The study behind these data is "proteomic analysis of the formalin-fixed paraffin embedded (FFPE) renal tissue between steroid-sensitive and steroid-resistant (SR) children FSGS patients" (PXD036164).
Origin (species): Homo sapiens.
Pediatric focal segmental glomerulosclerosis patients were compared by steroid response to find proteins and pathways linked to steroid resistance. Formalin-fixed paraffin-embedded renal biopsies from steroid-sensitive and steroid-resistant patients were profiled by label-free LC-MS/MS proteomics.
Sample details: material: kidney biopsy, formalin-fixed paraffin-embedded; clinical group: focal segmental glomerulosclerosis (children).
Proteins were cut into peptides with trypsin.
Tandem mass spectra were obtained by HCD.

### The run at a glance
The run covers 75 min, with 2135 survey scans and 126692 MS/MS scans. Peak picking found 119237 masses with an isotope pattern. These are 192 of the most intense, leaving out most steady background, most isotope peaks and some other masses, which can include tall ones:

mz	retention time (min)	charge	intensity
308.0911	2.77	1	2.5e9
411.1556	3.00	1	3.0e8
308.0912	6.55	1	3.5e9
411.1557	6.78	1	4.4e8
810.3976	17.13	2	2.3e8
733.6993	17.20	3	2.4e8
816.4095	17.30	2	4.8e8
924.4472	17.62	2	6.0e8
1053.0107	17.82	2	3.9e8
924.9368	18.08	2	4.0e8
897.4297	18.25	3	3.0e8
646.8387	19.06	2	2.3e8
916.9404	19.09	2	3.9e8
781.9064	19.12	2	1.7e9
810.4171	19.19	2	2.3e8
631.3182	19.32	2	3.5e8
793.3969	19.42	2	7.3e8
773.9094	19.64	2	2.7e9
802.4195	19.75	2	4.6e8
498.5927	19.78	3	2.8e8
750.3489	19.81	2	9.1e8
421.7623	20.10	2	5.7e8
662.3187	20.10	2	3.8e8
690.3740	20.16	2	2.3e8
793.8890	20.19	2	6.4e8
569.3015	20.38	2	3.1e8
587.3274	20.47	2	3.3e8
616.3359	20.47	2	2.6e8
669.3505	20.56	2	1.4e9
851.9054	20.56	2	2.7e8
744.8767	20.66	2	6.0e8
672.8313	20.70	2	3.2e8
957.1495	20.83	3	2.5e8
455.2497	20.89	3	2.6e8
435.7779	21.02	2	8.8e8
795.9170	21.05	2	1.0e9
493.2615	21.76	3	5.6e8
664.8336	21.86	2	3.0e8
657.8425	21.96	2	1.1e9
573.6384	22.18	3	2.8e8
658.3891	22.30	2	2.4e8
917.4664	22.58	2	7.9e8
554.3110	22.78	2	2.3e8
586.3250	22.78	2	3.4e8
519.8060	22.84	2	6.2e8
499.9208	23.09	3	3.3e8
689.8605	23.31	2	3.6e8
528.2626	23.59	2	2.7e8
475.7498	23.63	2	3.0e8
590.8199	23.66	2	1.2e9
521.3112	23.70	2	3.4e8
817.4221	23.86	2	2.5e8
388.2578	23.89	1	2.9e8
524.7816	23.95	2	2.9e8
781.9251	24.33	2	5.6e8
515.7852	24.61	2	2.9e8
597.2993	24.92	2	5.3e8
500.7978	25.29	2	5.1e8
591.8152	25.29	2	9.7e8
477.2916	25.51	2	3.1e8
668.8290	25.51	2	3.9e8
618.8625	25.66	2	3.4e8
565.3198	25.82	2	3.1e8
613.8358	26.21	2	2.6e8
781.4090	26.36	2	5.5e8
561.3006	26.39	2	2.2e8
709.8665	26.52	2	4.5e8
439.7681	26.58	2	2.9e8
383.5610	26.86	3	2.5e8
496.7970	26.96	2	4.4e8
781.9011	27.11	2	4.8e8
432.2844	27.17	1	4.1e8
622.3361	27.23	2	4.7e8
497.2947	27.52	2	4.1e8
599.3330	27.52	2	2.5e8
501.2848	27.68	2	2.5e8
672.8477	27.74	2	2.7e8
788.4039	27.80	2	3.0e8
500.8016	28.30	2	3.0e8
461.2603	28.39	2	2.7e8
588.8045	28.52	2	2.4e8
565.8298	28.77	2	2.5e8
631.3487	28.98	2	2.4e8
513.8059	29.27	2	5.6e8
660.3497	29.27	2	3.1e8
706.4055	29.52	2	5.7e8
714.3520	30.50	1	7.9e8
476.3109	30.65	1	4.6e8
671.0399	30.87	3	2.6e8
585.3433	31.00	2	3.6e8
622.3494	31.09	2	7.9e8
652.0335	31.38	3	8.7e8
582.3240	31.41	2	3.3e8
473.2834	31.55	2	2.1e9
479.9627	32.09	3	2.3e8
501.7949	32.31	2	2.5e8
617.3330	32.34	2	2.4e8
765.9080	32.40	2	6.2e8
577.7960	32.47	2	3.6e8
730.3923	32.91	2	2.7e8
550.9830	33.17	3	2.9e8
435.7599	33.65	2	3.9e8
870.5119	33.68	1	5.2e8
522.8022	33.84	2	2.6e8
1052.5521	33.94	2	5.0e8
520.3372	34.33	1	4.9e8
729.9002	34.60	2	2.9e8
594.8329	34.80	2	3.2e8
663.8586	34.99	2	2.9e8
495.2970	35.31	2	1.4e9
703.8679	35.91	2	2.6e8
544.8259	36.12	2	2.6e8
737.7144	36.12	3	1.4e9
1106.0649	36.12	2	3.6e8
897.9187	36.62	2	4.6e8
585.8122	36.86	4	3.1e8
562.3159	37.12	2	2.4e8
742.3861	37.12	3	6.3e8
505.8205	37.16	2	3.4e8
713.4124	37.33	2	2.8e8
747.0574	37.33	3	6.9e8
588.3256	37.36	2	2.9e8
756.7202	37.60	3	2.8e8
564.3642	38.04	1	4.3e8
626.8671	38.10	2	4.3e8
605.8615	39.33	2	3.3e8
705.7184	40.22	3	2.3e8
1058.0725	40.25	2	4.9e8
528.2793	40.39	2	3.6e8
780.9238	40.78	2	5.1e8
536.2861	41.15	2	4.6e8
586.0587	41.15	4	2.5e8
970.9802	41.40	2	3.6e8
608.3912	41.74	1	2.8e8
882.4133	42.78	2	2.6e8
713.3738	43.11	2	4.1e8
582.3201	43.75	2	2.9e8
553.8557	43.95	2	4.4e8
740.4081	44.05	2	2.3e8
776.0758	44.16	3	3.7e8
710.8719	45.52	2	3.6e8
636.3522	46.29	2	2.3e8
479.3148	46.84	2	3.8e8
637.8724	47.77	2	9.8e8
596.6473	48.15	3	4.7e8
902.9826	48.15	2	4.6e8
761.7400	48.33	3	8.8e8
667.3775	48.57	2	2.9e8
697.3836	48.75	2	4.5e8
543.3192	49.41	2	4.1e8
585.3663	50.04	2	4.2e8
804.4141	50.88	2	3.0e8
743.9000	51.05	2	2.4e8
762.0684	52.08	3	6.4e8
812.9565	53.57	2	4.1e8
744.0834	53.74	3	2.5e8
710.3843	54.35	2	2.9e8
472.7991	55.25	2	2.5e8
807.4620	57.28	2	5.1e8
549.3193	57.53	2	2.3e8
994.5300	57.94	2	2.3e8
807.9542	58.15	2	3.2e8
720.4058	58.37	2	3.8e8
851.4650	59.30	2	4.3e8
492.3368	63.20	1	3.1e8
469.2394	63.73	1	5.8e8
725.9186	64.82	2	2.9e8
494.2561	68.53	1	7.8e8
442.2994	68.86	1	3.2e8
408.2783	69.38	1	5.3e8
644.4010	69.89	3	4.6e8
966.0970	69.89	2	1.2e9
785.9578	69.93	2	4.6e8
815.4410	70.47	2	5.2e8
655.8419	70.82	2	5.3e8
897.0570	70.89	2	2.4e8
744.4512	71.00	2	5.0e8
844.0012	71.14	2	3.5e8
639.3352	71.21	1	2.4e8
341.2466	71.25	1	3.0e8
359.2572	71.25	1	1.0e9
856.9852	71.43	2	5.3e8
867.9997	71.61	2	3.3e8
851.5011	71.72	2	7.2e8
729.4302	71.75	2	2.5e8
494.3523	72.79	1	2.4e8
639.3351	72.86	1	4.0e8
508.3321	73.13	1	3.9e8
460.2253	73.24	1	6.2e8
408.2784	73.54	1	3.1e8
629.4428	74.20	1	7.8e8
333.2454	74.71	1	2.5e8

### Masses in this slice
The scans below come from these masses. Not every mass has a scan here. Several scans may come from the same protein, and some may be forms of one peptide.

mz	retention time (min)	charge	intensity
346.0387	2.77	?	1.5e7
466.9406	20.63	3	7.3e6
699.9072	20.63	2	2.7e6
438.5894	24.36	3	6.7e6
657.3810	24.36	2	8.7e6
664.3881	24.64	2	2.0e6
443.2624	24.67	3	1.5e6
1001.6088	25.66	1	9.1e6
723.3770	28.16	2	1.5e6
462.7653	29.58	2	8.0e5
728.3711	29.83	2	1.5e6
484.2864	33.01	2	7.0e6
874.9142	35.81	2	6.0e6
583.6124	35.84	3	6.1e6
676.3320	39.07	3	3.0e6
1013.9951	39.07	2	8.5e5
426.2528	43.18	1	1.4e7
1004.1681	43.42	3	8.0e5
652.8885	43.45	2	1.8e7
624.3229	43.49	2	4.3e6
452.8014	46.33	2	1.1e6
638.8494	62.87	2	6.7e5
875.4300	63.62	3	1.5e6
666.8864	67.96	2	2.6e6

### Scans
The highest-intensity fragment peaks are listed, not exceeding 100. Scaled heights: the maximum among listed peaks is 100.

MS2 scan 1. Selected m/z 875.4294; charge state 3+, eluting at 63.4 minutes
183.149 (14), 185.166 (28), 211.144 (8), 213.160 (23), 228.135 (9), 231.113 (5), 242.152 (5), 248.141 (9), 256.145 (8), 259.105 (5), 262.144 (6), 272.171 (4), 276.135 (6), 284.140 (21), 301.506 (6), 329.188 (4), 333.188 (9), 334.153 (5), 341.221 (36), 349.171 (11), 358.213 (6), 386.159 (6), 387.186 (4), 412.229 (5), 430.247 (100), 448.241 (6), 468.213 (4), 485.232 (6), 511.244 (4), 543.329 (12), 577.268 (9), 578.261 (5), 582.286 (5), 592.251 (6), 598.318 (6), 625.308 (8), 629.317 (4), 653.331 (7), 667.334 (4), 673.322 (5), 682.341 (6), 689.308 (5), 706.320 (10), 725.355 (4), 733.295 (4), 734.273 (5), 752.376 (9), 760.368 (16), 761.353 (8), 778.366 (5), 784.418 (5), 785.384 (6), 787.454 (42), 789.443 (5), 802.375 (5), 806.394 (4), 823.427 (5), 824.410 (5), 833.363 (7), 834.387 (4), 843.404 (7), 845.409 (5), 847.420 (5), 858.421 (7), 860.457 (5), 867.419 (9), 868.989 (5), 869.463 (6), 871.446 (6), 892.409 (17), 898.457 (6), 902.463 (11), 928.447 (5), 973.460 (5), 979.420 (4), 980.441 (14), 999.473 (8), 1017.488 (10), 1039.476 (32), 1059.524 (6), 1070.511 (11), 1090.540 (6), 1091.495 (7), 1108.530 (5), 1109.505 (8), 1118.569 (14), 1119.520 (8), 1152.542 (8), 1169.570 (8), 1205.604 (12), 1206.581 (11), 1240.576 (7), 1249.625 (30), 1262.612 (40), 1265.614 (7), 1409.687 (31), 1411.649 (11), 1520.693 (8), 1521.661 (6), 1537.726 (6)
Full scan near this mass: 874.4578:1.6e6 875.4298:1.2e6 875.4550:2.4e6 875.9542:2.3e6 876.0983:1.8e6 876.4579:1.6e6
First choice: LQGDALSVGGYEANPIFWEEVSDK
Estimated probability: 99%
Protein: Sarcosine dehydrogenase, mitochondrial (SARDH, Q9UL12)
Marked peaks:
262.144,y2+ +DK
349.171,y3+ +S
448.241,y4+ +V
706.320,y6+ +EE
892.409,y7+ +W
1039.476,y8+ +F
1152.542,y9+ +I
1249.625,y10+ +P
625.308,y10++
682.341,y11++ +N
1070.511,y19++
242.152,b2+ +LQ
485.232,b5+ +GDA
598.318,b6+ +L
784.418,b8+ +SV
898.457,b10+ +GG
689.308,y6-NH3+
511.244,y8-H2O++
673.322,y11-H2O++
468.213,b5-NH3+
667.334,b7-H2O+
823.427,b9-H2O+
824.410,b9-NH3+
358.213,int PIF
387.186,int DALS
802.375,int PIFWEE

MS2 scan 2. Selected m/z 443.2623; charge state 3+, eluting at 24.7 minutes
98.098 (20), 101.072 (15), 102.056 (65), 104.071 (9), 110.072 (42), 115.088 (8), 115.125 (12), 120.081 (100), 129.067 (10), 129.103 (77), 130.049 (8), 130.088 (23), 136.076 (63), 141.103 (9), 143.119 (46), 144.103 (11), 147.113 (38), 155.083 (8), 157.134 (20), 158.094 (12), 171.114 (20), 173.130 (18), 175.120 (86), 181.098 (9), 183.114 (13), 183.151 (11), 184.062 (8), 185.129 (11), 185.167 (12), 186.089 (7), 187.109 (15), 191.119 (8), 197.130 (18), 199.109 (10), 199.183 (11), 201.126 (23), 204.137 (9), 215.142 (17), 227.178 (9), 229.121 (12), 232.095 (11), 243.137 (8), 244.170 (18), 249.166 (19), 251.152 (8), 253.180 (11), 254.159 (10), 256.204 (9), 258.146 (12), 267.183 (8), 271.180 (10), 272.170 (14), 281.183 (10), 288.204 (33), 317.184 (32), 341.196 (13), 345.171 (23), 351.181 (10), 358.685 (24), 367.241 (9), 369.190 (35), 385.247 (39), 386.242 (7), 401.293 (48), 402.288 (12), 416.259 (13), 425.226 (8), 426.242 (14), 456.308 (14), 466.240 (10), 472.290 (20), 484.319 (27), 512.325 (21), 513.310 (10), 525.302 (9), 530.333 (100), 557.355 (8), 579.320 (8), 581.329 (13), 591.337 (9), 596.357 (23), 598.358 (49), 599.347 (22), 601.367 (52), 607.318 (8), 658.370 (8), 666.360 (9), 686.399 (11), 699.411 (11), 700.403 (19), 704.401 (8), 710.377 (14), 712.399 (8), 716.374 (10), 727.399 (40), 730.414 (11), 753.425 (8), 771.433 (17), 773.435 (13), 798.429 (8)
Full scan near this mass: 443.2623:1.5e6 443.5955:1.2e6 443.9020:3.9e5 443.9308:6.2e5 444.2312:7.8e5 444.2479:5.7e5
First choice: K[Methyl]LEVNEAELLR
Estimated probability: 85%
Protein: Caveolae-associated protein 1 (CAVIN1, Q6NZI2)
Marked peaks:
175.120,y1+ +R
288.204,y2+ +L
401.293,y3+ +L
530.333,y4+ +E
601.367,y5+ +A
730.414,y6+ +E
256.204,b2+ +K[Methyl]L
385.247,b3+ +E
484.319,b4+ +V
598.358,b5+ +N
727.399,b6+ +E
798.429,b7+ +A
158.094,y1-NH3+
271.180,y2-NH3+
512.325,y4-H2O+
513.310,y4-NH3+
712.399,y6-H2O+
367.241,b3-H2O+
581.329,b5-NH3+
710.377,b6-NH3+
115.125,a1+
699.411,a6+
102.056,imm E

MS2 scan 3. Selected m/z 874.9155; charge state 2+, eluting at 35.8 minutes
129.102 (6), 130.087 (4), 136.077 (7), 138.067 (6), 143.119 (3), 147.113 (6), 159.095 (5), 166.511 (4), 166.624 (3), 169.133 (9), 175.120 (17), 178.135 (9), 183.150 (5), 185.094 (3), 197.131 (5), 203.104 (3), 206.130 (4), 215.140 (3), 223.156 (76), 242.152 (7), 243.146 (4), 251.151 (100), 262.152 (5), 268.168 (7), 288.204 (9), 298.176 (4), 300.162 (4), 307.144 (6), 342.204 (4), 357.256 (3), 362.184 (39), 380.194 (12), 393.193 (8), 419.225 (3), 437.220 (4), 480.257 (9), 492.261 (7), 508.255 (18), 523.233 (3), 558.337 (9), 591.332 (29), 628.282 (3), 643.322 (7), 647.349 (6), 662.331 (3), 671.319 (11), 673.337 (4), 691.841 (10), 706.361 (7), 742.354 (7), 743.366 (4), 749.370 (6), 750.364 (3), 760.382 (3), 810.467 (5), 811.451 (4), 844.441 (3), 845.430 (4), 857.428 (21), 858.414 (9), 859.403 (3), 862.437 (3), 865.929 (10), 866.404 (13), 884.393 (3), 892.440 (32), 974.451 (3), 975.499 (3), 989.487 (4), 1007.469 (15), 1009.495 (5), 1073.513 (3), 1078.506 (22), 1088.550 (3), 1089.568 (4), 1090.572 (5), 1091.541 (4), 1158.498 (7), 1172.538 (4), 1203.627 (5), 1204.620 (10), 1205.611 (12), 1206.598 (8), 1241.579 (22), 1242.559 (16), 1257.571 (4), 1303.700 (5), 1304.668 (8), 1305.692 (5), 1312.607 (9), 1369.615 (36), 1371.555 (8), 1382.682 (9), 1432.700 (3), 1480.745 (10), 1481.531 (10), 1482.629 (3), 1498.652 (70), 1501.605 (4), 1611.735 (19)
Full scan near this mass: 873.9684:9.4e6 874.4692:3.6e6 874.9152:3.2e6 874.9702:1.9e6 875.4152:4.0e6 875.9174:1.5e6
First choice: HLEGAYADWDVVMSR
Estimated probability: 99%
Protein: Gamma-butyrobetaine dioxygenase (BBOX1, O75936)
Marked peaks:
175.120,y1+ +R
262.152,y2+ +S
393.193,y3+ +M
492.261,y4+ +V
591.332,y5+ +V
706.361,y6+ +D
892.440,y7+ +W
1007.469,y8+ +D
1078.506,y9+ +A
1241.579,y10+ +Y
1312.607,y11+ +A
1369.615,y12+ +G
251.151,b2+ +HL
380.194,b3+ +E
437.220,b4+ +G
508.255,b5+ +A
671.319,b6+ +Y
742.354,b7+ +A
1158.498,b10+ +DWD
1257.571,b11+ +V
362.184,b3-H2O+
223.156,a2+
480.257,a5+
643.322,a6+
866.404,precursor-NH3++
136.077,imm Y
159.095,imm W

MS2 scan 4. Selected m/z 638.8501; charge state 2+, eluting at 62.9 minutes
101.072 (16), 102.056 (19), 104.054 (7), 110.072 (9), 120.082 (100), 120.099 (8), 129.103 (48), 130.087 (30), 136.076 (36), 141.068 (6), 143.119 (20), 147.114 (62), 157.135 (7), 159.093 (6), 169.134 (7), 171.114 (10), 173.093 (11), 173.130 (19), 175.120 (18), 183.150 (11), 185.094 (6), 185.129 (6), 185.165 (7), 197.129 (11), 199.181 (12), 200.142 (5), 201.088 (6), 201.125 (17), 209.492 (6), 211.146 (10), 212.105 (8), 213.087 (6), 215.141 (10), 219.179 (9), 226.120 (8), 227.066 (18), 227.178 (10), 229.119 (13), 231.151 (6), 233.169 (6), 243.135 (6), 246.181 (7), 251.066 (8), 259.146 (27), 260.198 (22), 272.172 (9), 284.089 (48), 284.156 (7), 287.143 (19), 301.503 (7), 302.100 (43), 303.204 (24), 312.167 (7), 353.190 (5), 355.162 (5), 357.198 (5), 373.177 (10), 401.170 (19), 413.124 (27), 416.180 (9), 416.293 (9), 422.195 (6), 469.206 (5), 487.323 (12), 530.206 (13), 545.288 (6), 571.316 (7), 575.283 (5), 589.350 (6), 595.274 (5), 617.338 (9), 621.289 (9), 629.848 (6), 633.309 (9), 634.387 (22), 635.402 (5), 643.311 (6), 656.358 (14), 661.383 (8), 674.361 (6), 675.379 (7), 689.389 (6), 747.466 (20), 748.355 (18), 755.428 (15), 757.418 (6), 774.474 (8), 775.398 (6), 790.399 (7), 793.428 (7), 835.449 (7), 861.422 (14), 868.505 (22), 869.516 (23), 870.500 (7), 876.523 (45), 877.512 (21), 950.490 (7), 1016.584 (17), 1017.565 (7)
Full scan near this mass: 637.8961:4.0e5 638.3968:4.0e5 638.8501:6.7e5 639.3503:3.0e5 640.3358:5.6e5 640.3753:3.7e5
First choice: [Formyl]-ESGVELFAIGVK
Estimated probability: 90%
Protein: Collagen alpha-1(XIV) chain (COL14A1, Q05707)
Marked peaks:
147.114,y1+ +K
246.181,y2+ +V
303.204,y3+ +G
416.293,y4+ +I
487.323,y5+ +A
634.387,y6+ +F
747.466,y7+ +L
876.523,y8+ +E
302.100,b3+ +[Formyl]-ESG
401.170,b4+ +V
530.206,b5+ +E
129.103,y1-H2O+
130.087,y1-NH3+
227.066,b2-H2O+
284.089,b3-H2O+
629.848,precursor-H2O++
102.056,imm E
120.082,imm F

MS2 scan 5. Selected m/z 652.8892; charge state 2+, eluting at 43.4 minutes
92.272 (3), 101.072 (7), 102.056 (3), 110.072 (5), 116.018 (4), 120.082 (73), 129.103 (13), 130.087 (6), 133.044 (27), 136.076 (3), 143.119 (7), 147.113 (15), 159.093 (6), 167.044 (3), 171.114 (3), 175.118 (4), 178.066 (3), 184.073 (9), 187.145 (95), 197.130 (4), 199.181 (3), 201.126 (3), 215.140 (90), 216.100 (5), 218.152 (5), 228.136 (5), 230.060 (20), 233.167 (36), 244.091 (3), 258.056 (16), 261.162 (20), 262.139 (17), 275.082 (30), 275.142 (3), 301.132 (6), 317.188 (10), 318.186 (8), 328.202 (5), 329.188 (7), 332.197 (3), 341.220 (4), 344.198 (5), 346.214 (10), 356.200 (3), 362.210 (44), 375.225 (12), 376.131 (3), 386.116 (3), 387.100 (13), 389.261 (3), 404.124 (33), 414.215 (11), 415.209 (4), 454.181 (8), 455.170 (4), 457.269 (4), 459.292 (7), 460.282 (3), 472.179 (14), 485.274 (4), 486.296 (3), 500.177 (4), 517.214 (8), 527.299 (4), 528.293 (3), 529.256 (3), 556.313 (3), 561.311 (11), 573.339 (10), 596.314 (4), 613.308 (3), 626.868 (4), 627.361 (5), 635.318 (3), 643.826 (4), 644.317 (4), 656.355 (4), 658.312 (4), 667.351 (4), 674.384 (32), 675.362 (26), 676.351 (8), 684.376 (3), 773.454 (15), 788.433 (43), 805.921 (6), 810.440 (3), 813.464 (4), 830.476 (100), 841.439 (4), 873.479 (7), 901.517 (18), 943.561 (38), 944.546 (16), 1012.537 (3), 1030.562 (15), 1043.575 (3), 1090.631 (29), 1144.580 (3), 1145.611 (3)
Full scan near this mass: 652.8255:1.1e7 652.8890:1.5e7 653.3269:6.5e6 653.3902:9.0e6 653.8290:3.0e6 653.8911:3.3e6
First choice: TLFLGVTNLQAK
Estimated probability: 99%
Protein: Collagen alpha-1(XIV) chain (COL14A1, Q05707)
Marked peaks:
147.113,y1+ +K
218.152,y2+ +A
346.214,y3+ +Q
459.292,y4+ +L
573.339,y5+ +N
674.384,y6+ +T
773.454,y7+ +V
830.476,y8+ +G
943.561,y9+ +L
1090.631,y10+ +F
215.140,b2+ +TL
362.210,b3+ +F
129.103,y1-H2O+
130.087,y1-NH3+
201.126,y2-NH3+
328.202,y3-H2O+
329.188,y3-NH3+
556.313,y5-NH3+
197.130,b2-H2O+
344.198,b3-H2O+
187.145,a2+
143.119,int LG-CO
171.114,int LG
216.100,int TN
228.136,int NL
233.167,int LF-CO
261.162,int LF
101.072,imm Q
120.082,imm F
Further peaks fit a co-eluting peptide: C[Carbamidomethyl]NEIINWLDK [z=2] - y2+ 262.139, b2+ 275.082, y3+ 375.225, b3+ 404.124, b4+ 517.214, y6+ 788.433, y7+ 901.517, y8+ 1030.562

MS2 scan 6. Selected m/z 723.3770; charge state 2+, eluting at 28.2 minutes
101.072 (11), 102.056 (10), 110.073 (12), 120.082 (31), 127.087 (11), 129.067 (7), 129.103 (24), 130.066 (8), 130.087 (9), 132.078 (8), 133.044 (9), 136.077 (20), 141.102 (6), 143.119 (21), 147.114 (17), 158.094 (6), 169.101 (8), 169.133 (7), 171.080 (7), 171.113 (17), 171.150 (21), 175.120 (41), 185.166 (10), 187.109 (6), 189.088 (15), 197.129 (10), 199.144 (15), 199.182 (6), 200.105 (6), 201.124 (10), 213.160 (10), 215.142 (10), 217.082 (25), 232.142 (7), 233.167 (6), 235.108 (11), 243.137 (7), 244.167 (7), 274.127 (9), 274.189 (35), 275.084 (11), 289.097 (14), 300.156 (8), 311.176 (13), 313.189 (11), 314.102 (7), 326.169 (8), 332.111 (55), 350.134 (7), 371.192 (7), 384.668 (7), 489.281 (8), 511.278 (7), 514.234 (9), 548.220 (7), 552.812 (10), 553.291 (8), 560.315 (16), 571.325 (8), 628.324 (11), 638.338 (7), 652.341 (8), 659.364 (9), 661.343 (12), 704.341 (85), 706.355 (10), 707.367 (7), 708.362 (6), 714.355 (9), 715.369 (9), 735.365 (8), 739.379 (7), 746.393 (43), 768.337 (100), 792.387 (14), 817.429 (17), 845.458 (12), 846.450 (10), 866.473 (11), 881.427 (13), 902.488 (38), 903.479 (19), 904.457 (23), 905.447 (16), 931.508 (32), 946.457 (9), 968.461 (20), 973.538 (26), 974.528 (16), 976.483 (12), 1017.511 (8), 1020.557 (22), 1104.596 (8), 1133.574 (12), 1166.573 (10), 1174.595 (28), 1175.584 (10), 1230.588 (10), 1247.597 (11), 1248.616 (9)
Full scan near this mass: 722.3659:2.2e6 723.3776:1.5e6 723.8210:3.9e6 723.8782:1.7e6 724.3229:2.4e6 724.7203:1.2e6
First choice: VVNC[Carbamidomethyl]AGVWASAVGR
Estimated probability: 99%
Protein: Sarcosine dehydrogenase, mitochondrial (SARDH, Q9UL12)
Marked peaks:
175.120,y1+ +R
232.142,y2+ +G
489.281,y5+ +SAV
560.315,y6+ +A
746.393,y7+ +W
845.458,y8+ +V
902.488,y9+ +G
973.538,y10+ +A
1133.574,y11+ +C[Carbamidomethyl]
1247.597,y12+ +N
199.144,b2+ +VV
313.189,b3+ +N
158.094,y1-NH3+
1230.588,y12-NH3+
171.150,a2+
714.355,precursor-H2O++
133.044,imm C(cam)

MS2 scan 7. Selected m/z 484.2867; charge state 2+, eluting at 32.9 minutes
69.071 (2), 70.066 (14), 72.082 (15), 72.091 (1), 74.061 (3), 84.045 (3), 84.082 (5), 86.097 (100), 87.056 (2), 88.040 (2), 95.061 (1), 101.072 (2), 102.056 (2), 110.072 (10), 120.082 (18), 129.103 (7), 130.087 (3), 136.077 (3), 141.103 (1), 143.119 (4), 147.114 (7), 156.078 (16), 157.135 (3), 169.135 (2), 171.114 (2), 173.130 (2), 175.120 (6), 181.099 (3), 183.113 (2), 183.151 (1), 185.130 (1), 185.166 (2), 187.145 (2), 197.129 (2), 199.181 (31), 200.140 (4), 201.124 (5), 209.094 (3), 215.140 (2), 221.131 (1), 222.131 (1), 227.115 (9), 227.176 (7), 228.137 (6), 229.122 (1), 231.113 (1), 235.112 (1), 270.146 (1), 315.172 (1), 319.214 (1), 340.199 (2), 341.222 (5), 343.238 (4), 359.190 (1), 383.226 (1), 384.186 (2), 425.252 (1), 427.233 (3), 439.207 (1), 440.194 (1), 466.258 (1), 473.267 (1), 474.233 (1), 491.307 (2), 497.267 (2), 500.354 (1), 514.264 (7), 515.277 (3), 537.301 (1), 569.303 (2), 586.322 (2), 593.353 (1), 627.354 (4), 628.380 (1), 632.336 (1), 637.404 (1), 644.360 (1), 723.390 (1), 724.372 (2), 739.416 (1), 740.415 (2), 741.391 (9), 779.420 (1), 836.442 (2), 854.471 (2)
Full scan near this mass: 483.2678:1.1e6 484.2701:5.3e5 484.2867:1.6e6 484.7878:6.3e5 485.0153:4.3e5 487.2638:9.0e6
First choice: IINLSSLAH
Estimated probability: 99%
Protein: Retinol dehydrogenase 13 (RDH13, Q8NBN7)
Marked peaks:
156.078,y1+ +H
227.115,y2+ +A
340.199,y3+ +L
427.233,y4+ +S
514.264,y5+ +S
627.354,y6+ +L
741.391,y7+ +N
854.471,y8+ +I
227.176,b2+ +II
341.222,b3+ +N
724.372,y7-NH3+
199.181,a2+
157.135,int LA-CO
173.130,int LS-CO
183.113,int LS-H2O
185.130,int LA
200.140,int IN-CO
201.124,int LS
228.137,int IN
86.097,imm L/I
87.056,imm N
110.072,imm H

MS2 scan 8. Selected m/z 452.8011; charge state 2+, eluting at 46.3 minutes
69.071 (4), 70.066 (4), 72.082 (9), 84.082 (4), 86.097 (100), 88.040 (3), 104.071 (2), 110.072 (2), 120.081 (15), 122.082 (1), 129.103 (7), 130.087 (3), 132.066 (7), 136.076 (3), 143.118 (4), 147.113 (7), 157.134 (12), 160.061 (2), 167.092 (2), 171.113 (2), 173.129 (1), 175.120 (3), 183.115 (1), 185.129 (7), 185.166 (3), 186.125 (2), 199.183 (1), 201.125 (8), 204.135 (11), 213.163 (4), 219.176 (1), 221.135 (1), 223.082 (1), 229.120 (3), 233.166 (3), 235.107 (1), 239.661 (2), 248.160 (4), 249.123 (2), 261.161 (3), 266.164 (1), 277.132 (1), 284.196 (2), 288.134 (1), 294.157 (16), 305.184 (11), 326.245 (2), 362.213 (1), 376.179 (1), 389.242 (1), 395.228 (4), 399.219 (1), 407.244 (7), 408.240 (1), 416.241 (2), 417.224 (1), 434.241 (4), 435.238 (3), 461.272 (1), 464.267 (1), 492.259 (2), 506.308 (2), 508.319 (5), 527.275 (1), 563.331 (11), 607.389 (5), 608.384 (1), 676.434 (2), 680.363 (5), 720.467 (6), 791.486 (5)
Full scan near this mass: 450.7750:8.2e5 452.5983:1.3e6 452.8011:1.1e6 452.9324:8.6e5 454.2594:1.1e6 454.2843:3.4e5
First choice: LAIVLFTK
Estimated probability: 99%
Protein: Retinol dehydrogenase 13 (RDH13, Q8NBN7)
Marked peaks:
147.113,y1+ +K
248.160,y2+ +T
395.228,y3+ +F
508.319,y4+ +L
607.389,y5+ +V
720.467,y6+ +I
185.129,b2+ +LA
129.103,y1-H2O+
130.087,y1-NH3+
157.134,a2+
185.166,int IV-CO
213.163,int IV
233.166,int LF-CO
249.123,int FT
261.161,int LF
284.196,int AIV
326.245,int IVL
72.082,imm V
84.082,imm K-NH3
86.097,imm L/I
120.081,imm F

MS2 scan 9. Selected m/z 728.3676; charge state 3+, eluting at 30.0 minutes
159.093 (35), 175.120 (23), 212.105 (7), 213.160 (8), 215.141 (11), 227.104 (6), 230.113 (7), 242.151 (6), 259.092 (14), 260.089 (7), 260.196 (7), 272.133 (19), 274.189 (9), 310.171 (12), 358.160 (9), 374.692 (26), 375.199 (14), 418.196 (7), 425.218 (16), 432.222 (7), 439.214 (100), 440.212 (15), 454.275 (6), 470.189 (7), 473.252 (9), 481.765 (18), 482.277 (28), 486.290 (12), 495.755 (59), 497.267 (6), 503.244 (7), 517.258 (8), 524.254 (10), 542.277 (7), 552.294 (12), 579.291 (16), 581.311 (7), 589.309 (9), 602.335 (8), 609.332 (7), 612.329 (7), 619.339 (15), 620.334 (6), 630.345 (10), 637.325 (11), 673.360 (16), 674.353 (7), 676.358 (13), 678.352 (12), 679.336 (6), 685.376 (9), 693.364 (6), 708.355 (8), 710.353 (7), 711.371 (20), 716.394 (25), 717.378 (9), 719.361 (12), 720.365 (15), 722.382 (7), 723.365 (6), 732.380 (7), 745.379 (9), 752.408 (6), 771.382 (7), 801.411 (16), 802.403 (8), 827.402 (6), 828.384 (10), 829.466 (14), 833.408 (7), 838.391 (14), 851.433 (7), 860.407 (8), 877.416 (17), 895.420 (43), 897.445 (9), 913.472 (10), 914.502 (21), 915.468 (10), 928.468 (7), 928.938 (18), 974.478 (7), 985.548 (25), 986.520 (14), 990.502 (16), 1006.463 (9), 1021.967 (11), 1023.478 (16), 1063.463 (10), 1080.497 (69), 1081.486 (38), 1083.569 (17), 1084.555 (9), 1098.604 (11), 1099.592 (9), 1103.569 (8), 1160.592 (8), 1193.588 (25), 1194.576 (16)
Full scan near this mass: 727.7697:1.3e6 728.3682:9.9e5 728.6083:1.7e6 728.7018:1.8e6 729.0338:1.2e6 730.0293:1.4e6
First choice: RDPLHEELLGQGC[Carbamidomethyl]VFQER
Estimated probability: 99%
Protein: Sarcosine dehydrogenase, mitochondrial (SARDH, Q9UL12)
Marked peaks:
175.120,y1+ +R
432.222,y3+ +QE
579.291,y4+ +F
678.352,y5+ +V
838.391,y6+ +C[Carbamidomethyl]
895.420,y7+ +G
1023.478,y8+ +Q
1080.497,y9+ +G
1193.588,y10+ +L
272.133,b2+ +RD
482.277,b4+ +PL
619.339,b5+ +H
310.171,b5++
374.692,b6++ +E
877.416,b7+ +E
439.214,b7++
990.502,b8+ +L
495.755,b8++
1103.569,b9+ +L
552.294,b9++
1160.592,b10+ +G
673.360,b12++ +QG
1063.463,y9-NH3+
259.092,int EE

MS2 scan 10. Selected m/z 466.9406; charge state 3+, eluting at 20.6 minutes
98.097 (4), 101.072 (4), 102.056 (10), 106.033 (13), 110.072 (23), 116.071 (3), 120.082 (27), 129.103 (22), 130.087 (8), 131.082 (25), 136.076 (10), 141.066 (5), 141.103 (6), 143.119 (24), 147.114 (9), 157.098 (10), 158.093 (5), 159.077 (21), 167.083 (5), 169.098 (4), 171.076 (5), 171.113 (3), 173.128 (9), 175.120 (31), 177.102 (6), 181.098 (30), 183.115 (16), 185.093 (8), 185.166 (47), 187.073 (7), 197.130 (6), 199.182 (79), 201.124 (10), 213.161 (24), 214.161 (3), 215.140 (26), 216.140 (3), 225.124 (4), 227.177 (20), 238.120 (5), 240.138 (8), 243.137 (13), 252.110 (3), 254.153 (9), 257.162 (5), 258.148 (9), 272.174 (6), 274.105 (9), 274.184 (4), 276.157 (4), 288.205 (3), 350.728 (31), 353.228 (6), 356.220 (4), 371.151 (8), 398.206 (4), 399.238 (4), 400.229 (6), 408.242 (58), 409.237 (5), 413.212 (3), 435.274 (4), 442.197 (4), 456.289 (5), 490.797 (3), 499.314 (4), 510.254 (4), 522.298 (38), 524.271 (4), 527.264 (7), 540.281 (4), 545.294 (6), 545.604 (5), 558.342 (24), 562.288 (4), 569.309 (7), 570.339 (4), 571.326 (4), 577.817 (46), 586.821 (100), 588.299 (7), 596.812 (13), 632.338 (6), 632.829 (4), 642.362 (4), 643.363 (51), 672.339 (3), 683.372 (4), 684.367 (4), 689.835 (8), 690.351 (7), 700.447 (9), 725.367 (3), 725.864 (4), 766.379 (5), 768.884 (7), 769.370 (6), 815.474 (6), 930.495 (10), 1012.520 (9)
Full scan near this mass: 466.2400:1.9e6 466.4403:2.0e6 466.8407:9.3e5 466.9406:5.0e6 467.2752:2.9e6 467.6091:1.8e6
First choice: IIELDDK[Methyl]GQVVR
Estimated probability: 90%
Protein: Gamma-butyrobetaine dioxygenase (BBOX1, O75936)
Marked peaks:
175.120,y1+ +R
558.342,y5+
700.447,y6+ +K[Methyl]
350.728,y6++
815.474,y7+ +D
408.242,y7++
522.298,y9++ +LD
586.821,y10++ +E
643.363,y11++ +I
227.177,b2+ +II
356.220,b3+ +E
158.093,y1-NH3+
257.162,y2-NH3+
399.238,y7-H2O++
577.817,y10-H2O++
199.182,a2+
215.140,int IE-CO
225.124,int IE-H2O
243.137,int IE
258.148,int DK[Methyl]
101.072,imm Q
102.056,imm E

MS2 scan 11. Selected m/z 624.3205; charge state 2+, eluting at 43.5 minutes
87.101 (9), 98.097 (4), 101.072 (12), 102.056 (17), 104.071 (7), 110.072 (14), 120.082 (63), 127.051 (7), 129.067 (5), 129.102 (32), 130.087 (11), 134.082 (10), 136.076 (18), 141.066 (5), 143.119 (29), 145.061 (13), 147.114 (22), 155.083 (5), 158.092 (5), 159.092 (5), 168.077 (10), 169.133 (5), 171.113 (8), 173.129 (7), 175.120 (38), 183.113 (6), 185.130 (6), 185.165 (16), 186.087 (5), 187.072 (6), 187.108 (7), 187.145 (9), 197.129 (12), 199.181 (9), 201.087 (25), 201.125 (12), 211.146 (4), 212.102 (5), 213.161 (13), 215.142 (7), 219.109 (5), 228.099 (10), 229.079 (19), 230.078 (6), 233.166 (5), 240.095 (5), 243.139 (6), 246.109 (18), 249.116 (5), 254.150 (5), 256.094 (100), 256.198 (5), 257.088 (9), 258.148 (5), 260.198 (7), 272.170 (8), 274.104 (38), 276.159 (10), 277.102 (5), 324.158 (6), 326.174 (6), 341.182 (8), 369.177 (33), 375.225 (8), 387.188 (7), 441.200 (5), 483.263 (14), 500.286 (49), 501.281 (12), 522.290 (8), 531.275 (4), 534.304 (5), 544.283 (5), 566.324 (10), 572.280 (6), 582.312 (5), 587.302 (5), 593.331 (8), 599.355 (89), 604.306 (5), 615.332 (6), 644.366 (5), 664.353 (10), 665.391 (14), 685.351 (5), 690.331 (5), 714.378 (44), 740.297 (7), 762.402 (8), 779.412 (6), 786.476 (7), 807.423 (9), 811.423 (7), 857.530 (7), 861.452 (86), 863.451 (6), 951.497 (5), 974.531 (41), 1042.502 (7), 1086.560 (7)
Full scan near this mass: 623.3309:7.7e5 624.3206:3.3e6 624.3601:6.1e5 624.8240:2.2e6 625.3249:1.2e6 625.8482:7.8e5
First choice: [Carbamidomethyl]-DTIFDVPVER
Estimated probability: 70%
Protein: Gamma-butyrobetaine dioxygenase (BBOX1, O75936), if the peptide is right
Marked peaks:
175.120,y1+ +R
500.286,y4+ +PVE
599.355,y5+ +V
714.378,y6+ +D
861.452,y7+ +F
974.531,y8+ +I
274.104,b2+ +[Carbamidomethyl]-DT
387.188,b3+ +I
158.092,y1-NH3+
483.263,y4-NH3+
256.094,b2-H2O+
369.177,b3-H2O+
145.061,a1+
246.109,a2+
169.133,int VP-CO
187.145,int TI-CO
197.129,int VP
215.142,int TI
326.174,int PVE
102.056,imm E
120.082,imm F

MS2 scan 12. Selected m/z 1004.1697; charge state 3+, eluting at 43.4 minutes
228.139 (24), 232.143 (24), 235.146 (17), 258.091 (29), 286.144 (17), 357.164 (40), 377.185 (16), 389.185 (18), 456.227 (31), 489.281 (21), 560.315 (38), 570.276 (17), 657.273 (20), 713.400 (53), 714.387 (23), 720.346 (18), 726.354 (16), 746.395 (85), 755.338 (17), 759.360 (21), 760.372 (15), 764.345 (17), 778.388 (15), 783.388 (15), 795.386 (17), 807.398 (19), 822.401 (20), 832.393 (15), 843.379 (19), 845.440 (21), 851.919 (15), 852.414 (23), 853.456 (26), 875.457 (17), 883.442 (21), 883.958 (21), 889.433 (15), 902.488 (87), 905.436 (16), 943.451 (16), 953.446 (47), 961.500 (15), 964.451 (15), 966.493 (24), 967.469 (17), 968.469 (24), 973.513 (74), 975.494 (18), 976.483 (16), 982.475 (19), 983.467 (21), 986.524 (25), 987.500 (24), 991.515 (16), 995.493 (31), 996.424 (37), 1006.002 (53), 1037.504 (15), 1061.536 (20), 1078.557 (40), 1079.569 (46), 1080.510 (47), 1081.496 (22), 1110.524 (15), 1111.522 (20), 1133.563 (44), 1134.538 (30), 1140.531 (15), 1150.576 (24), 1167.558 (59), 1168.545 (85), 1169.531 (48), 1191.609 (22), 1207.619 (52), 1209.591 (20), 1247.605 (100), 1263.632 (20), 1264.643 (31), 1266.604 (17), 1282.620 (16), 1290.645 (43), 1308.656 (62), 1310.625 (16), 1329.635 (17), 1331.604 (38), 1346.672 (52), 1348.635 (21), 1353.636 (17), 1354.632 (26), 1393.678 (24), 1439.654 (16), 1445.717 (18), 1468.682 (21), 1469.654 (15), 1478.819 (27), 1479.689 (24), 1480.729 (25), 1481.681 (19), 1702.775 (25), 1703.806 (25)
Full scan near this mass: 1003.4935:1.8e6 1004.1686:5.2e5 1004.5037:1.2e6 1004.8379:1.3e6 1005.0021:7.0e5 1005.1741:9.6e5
Compared with scan 6, this peptide measures about 1564.75 Da heavier. Shared peaks include that scan's y2+, y5+, y6+, y7+, y9+, y11+ and y12+.
First choice: VAGVETQHGSIQTPC[Carbamidomethyl]VVNC[Carbamidomethyl]AGVWASAVGR
Estimated probability: 99%
Protein: Sarcosine dehydrogenase, mitochondrial (SARDH, Q9UL12)
Marked peaks:
232.143,y2+ +GR
489.281,y5+ +SAV
560.315,y6+ +A
746.395,y7+ +W
902.488,y9+ +GV
973.513,y10+ +A
1133.563,y11+ +C[Carbamidomethyl]
1247.605,y12+ +N
1346.672,y13+ +V
1445.717,y14+ +V
851.919,y16++ +PC[Carbamidomethyl]
228.139,b3+ +VAG
822.401,b8+
1079.569,b11+ +GSI
1207.619,b12+ +Q
1308.656,b13+ +T
783.388,b15++ +PC[Carbamidomethyl]
1329.635,y13-NH3+
1061.536,b11-H2O+
1290.645,b13-H2O+
1331.604,b26-H2O++
286.144,int GVE
357.164,int PC[Carbamidomethyl]V
456.227,int PC[Carbamidomethyl]VV
570.276,int PC[Carbamidomethyl]VVN
852.414,y16++ isotope

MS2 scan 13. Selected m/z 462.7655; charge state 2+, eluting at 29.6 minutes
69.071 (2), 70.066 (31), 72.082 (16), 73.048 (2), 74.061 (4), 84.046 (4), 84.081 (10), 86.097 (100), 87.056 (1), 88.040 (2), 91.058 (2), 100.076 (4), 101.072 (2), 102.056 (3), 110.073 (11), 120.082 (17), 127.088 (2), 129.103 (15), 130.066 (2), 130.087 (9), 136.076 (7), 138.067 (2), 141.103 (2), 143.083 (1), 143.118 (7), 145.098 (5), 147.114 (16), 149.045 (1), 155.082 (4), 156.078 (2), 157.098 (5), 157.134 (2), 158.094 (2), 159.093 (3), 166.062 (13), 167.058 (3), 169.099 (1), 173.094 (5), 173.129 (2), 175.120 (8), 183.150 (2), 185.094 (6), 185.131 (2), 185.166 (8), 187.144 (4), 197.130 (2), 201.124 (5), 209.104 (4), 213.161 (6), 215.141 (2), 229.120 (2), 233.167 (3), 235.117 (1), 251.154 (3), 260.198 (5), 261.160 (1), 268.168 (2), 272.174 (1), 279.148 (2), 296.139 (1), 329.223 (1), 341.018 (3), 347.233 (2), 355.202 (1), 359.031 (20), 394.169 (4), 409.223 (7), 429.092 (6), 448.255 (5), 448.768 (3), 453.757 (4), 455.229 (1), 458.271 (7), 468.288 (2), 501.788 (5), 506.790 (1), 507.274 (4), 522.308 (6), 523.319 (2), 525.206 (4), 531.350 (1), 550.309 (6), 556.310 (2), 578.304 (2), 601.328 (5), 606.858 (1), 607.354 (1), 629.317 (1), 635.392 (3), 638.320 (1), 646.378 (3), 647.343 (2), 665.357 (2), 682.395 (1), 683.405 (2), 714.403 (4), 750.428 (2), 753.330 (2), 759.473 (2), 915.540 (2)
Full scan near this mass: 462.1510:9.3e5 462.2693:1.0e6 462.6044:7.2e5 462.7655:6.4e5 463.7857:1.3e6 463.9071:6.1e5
First choice: [Formyl]-HLDLASLK
Estimated probability: 90%
Protein: Retinol dehydrogenase 13 (RDH13, Q8NBN7)
Marked peaks:
147.114,y1+ +K
260.198,y2+ +L
347.233,y3+ +S
531.350,y5+ +LA
646.378,y6+ +D
759.473,y7+ +L
166.062,b1+ +[Formyl]-H
279.148,b2+ +L
394.169,b3+ +D
578.304,b5+ +LA
129.103,y1-H2O+
130.087,y1-NH3+
329.223,y3-H2O+
201.124,y4-NH3++
138.067,a1+
251.154,a2+
453.757,precursor-H2O++
84.081,imm K-NH3
86.097,imm L/I
88.040,imm D
110.073,imm H

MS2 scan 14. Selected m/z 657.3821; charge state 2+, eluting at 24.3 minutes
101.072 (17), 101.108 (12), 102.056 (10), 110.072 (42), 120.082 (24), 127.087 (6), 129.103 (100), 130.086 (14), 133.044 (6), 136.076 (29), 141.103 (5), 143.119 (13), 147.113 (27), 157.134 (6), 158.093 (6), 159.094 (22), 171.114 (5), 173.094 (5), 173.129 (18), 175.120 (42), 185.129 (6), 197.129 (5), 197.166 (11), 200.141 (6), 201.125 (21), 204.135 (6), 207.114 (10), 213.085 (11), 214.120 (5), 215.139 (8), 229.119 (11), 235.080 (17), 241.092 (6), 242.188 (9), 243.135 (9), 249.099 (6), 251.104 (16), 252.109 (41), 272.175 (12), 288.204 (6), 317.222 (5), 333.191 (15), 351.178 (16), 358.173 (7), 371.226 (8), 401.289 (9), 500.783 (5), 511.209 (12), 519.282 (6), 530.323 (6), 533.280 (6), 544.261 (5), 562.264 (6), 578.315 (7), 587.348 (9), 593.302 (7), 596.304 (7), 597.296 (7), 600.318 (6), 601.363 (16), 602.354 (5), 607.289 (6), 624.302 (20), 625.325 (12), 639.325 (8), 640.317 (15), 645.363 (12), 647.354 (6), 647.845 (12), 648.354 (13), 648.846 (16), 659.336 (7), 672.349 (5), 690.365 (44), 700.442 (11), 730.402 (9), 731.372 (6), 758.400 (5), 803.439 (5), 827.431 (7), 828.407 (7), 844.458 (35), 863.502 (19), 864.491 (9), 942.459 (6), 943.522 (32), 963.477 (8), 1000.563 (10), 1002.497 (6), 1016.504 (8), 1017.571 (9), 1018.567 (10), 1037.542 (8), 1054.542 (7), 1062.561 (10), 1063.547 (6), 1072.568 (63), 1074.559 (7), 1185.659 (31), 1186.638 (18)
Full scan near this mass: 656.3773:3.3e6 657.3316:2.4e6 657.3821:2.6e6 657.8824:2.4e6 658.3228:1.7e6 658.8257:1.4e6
Relative to scan 2, the neutral mass is about 14.02 Da lighter. The peaks in common include scan 2's y1+, y2+, y3+, y4+, y5+ and y6+. Moved by the same mass: that scan's b2+ to 242.188, b3+ to 371.226.
First choice: KLEVNEAELLR
Estimated probability: 99%
Protein: Caveolae-associated protein 1 (CAVIN1, Q6NZI2)
Marked peaks:
175.120,y1+ +R
288.204,y2+ +L
401.289,y3+ +L
530.323,y4+ +E
601.363,y5+ +A
730.402,y6+ +E
844.458,y7+ +N
943.522,y8+ +V
1072.568,y9+ +E
1185.659,y10+ +L
242.188,b2+ +KL
371.226,b3+ +E
158.093,y1-NH3+
827.431,y7-NH3+
1054.542,y9-H2O+
101.108,a1+
102.056,imm E
Further peaks fit a co-eluting peptide: NHVC[Carbamidomethyl]IPPYWK [z=2] - y1+ 147.113, b2+ 252.109, y2+ 333.191, b3+ 351.178, b4+ 511.209, y5+ 690.365, y7+ 963.477

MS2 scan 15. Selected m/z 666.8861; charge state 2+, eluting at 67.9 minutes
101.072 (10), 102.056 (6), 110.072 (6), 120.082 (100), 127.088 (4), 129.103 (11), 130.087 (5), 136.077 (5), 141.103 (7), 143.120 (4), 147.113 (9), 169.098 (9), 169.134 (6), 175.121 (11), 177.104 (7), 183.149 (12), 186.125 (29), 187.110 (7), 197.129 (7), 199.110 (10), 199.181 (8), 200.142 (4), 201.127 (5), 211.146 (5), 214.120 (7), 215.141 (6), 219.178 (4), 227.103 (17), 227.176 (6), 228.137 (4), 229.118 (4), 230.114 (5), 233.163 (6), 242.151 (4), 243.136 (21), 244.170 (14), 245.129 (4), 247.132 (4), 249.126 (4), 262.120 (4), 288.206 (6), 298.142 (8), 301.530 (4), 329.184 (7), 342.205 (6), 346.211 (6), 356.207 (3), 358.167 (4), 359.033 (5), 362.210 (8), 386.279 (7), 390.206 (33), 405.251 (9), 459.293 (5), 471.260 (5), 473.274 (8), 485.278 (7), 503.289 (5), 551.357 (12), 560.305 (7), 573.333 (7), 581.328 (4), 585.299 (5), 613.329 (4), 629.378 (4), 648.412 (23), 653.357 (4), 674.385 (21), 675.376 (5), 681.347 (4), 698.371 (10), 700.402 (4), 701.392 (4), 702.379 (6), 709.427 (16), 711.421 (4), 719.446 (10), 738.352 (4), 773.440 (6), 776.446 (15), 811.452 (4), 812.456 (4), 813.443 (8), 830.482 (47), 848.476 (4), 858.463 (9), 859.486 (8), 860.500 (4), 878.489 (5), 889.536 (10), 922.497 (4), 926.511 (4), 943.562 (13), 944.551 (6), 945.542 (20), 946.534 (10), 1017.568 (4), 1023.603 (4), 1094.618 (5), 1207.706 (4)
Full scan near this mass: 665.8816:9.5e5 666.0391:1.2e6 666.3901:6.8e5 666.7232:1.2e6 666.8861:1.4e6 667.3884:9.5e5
Against scan 5, this peptide measures about 27.99 Da heavier. Shared peaks include that scan's y1+, y3+, y4+, y5+, y6+, y7+, y8+ and y9+. Shifted by that mass: scan 5's b2+ to 243.136, b3+ to 390.206.
First choice: [Formyl]-TLFLGVTNLQAK
Estimated probability: 85%
Protein: Collagen alpha-1(XIV) chain (COL14A1, Q05707)
Marked peaks:
147.113,y1+ +K
346.211,y3+ +QA
459.293,y4+ +L
573.333,y5+ +N
674.385,y6+ +T
773.440,y7+ +V
830.482,y8+ +G
943.562,y9+ +L
243.136,b2+ +[Formyl]-TL
390.206,b3+ +F
503.289,b4+ +L
560.305,b5+ +G
129.103,y1-H2O+
130.087,y1-NH3+
200.142,y2-H2O+
201.127,y2-NH3+
329.184,y3-NH3+
812.456,y8-H2O+
813.443,y8-NH3+
485.278,b4-H2O+
102.056,a1+
215.141,a2+
362.210,a3+
101.072,imm Q
120.082,imm F

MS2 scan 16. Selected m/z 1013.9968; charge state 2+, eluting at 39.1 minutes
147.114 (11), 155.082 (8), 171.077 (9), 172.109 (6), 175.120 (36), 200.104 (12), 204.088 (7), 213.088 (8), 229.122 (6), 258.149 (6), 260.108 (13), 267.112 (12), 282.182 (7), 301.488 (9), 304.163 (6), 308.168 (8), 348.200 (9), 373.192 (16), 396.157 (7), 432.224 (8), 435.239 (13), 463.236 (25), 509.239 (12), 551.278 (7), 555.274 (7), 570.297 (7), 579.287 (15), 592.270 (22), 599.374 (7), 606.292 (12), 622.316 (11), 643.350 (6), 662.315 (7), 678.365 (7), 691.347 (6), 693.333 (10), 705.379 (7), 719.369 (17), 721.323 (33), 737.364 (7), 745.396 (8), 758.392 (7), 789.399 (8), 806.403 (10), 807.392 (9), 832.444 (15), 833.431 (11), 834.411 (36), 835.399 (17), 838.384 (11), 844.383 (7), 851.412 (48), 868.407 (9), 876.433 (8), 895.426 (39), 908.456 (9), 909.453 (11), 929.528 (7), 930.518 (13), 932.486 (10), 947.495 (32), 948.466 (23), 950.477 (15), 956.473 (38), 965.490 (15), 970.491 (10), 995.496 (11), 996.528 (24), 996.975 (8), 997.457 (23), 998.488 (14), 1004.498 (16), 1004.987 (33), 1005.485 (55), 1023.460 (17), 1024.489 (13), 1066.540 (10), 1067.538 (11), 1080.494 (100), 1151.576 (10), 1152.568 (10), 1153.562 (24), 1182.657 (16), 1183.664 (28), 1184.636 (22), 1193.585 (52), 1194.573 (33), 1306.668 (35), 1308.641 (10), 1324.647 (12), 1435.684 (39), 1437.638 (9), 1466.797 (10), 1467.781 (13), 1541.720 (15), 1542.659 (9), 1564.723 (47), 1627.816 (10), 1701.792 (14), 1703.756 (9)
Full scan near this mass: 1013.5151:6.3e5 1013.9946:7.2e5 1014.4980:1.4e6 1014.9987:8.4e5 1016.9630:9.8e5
Compared with scan 9, the neutral mass is about 156.10 Da lighter. The peaks in common include that scan's y3+, y4+, y5+, y6+, y7+, y8+, y9+ and y10+. Shifted by that mass: scan 9's b5+ to 463.236 (b4+ here), b7+ to 721.323 (b6+ here), b8+ to 834.411 (b7+ here), b10+ to 1004.498 (b9+ here).
First choice: DPLHEELLGQGC[Carbamidomethyl]VFQER
Estimated probability: 99%
Protein: Sarcosine dehydrogenase, mitochondrial (SARDH, Q9UL12)
Marked peaks:
175.120,y1+ +R
304.163,y2+ +E
432.224,y3+ +Q
579.287,y4+ +F
678.365,y5+ +V
838.384,y6+ +C[Carbamidomethyl]
895.426,y7+ +G
1023.460,y8+ +Q
1080.494,y9+ +G
1193.585,y10+ +L
1306.668,y11+ +L
1435.684,y12+ +E
1564.723,y13+ +E
1701.792,y14+ +H
851.412,y14++
956.473,y16++ +PL
213.088,b2+ +DP
463.236,b4+ +LH
592.270,b5+ +E
721.323,b6+ +E
834.411,b7+ +L
947.495,b8+ +L
1004.498,b9+ +G
435.239,a4+
806.403,a7+
1004.987,precursor-H2O++
1005.485,precursor-NH3++
260.108,int C[Carbamidomethyl]V
267.112,int HE
509.239,int LHEE
606.292,int PLHEE

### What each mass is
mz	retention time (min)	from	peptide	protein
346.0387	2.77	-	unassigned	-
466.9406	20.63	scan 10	IIELDDK[Methyl]GQVVR	BBOX1
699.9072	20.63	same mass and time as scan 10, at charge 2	IIELDDK[Methyl]GQVVR	BBOX1
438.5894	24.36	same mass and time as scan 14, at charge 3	KLEVNEAELLR	CAVIN1
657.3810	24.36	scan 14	KLEVNEAELLR	CAVIN1
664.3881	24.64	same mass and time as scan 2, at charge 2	K[Methyl]LEVNEAELLR	CAVIN1
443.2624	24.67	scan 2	K[Methyl]LEVNEAELLR	CAVIN1
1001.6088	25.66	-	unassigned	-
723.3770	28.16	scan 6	VVNC[Carbamidomethyl]AGVWASAVGR	SARDH
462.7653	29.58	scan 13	[Formyl]-HLDLASLK	RDH13
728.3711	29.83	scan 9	RDPLHEELLGQGC[Carbamidomethyl]VFQER	SARDH
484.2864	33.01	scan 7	IINLSSLAH	RDH13
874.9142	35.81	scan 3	HLEGAYADWDVVMSR	BBOX1
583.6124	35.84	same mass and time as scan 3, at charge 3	HLEGAYADWDVVMSR	BBOX1
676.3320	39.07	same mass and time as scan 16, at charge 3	DPLHEELLGQGC[Carbamidomethyl]VFQER	SARDH
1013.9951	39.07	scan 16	DPLHEELLGQGC[Carbamidomethyl]VFQER	SARDH
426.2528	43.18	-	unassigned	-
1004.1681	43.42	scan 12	VAGVETQHGSIQTPC[Carbamidomethyl]VVNC[Carbamidomethyl]AGVWASAVGR	SARDH
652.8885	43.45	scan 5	TLFLGVTNLQAK	COL14A1
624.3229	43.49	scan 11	[Carbamidomethyl]-DTIFDVPVER (uncertain)	BBOX1, if the peptide is right
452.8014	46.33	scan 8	LAIVLFTK	RDH13
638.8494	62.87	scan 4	[Formyl]-ESGVELFAIGVK	COL14A1
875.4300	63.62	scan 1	LQGDALSVGGYEANPIFWEEVSDK	SARDH
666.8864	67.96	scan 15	[Formyl]-TLFLGVTNLQAK	COL14A1

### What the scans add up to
- Scans 1, 6, 9, 12 and 16: 5 peptides of Sarcosine dehydrogenase, mitochondrial (SARDH, Q9UL12). These scans cover residues 252-280, 321-344 and 485-502 of its 918 residues.
- Scans 3 and 10: 2 peptides of Gamma-butyrobetaine dioxygenase (BBOX1, O75936). These scans cover residues 277-288 and 361-375 of its 387 residues. Scan 11 may belong here too.
- Scans 4, 5 and 15: 2 peptides of Collagen alpha-1(XIV) chain (COL14A1, Q05707). These scans cover residues 284-295 and 917-928 of its 1796 residues.
- Scans 7, 8 and 13: 3 peptides of Retinol dehydrogenase 13 (RDH13, Q8NBN7). These scans cover residues 95-102, 169-177 and 205-212 of its 331 residues.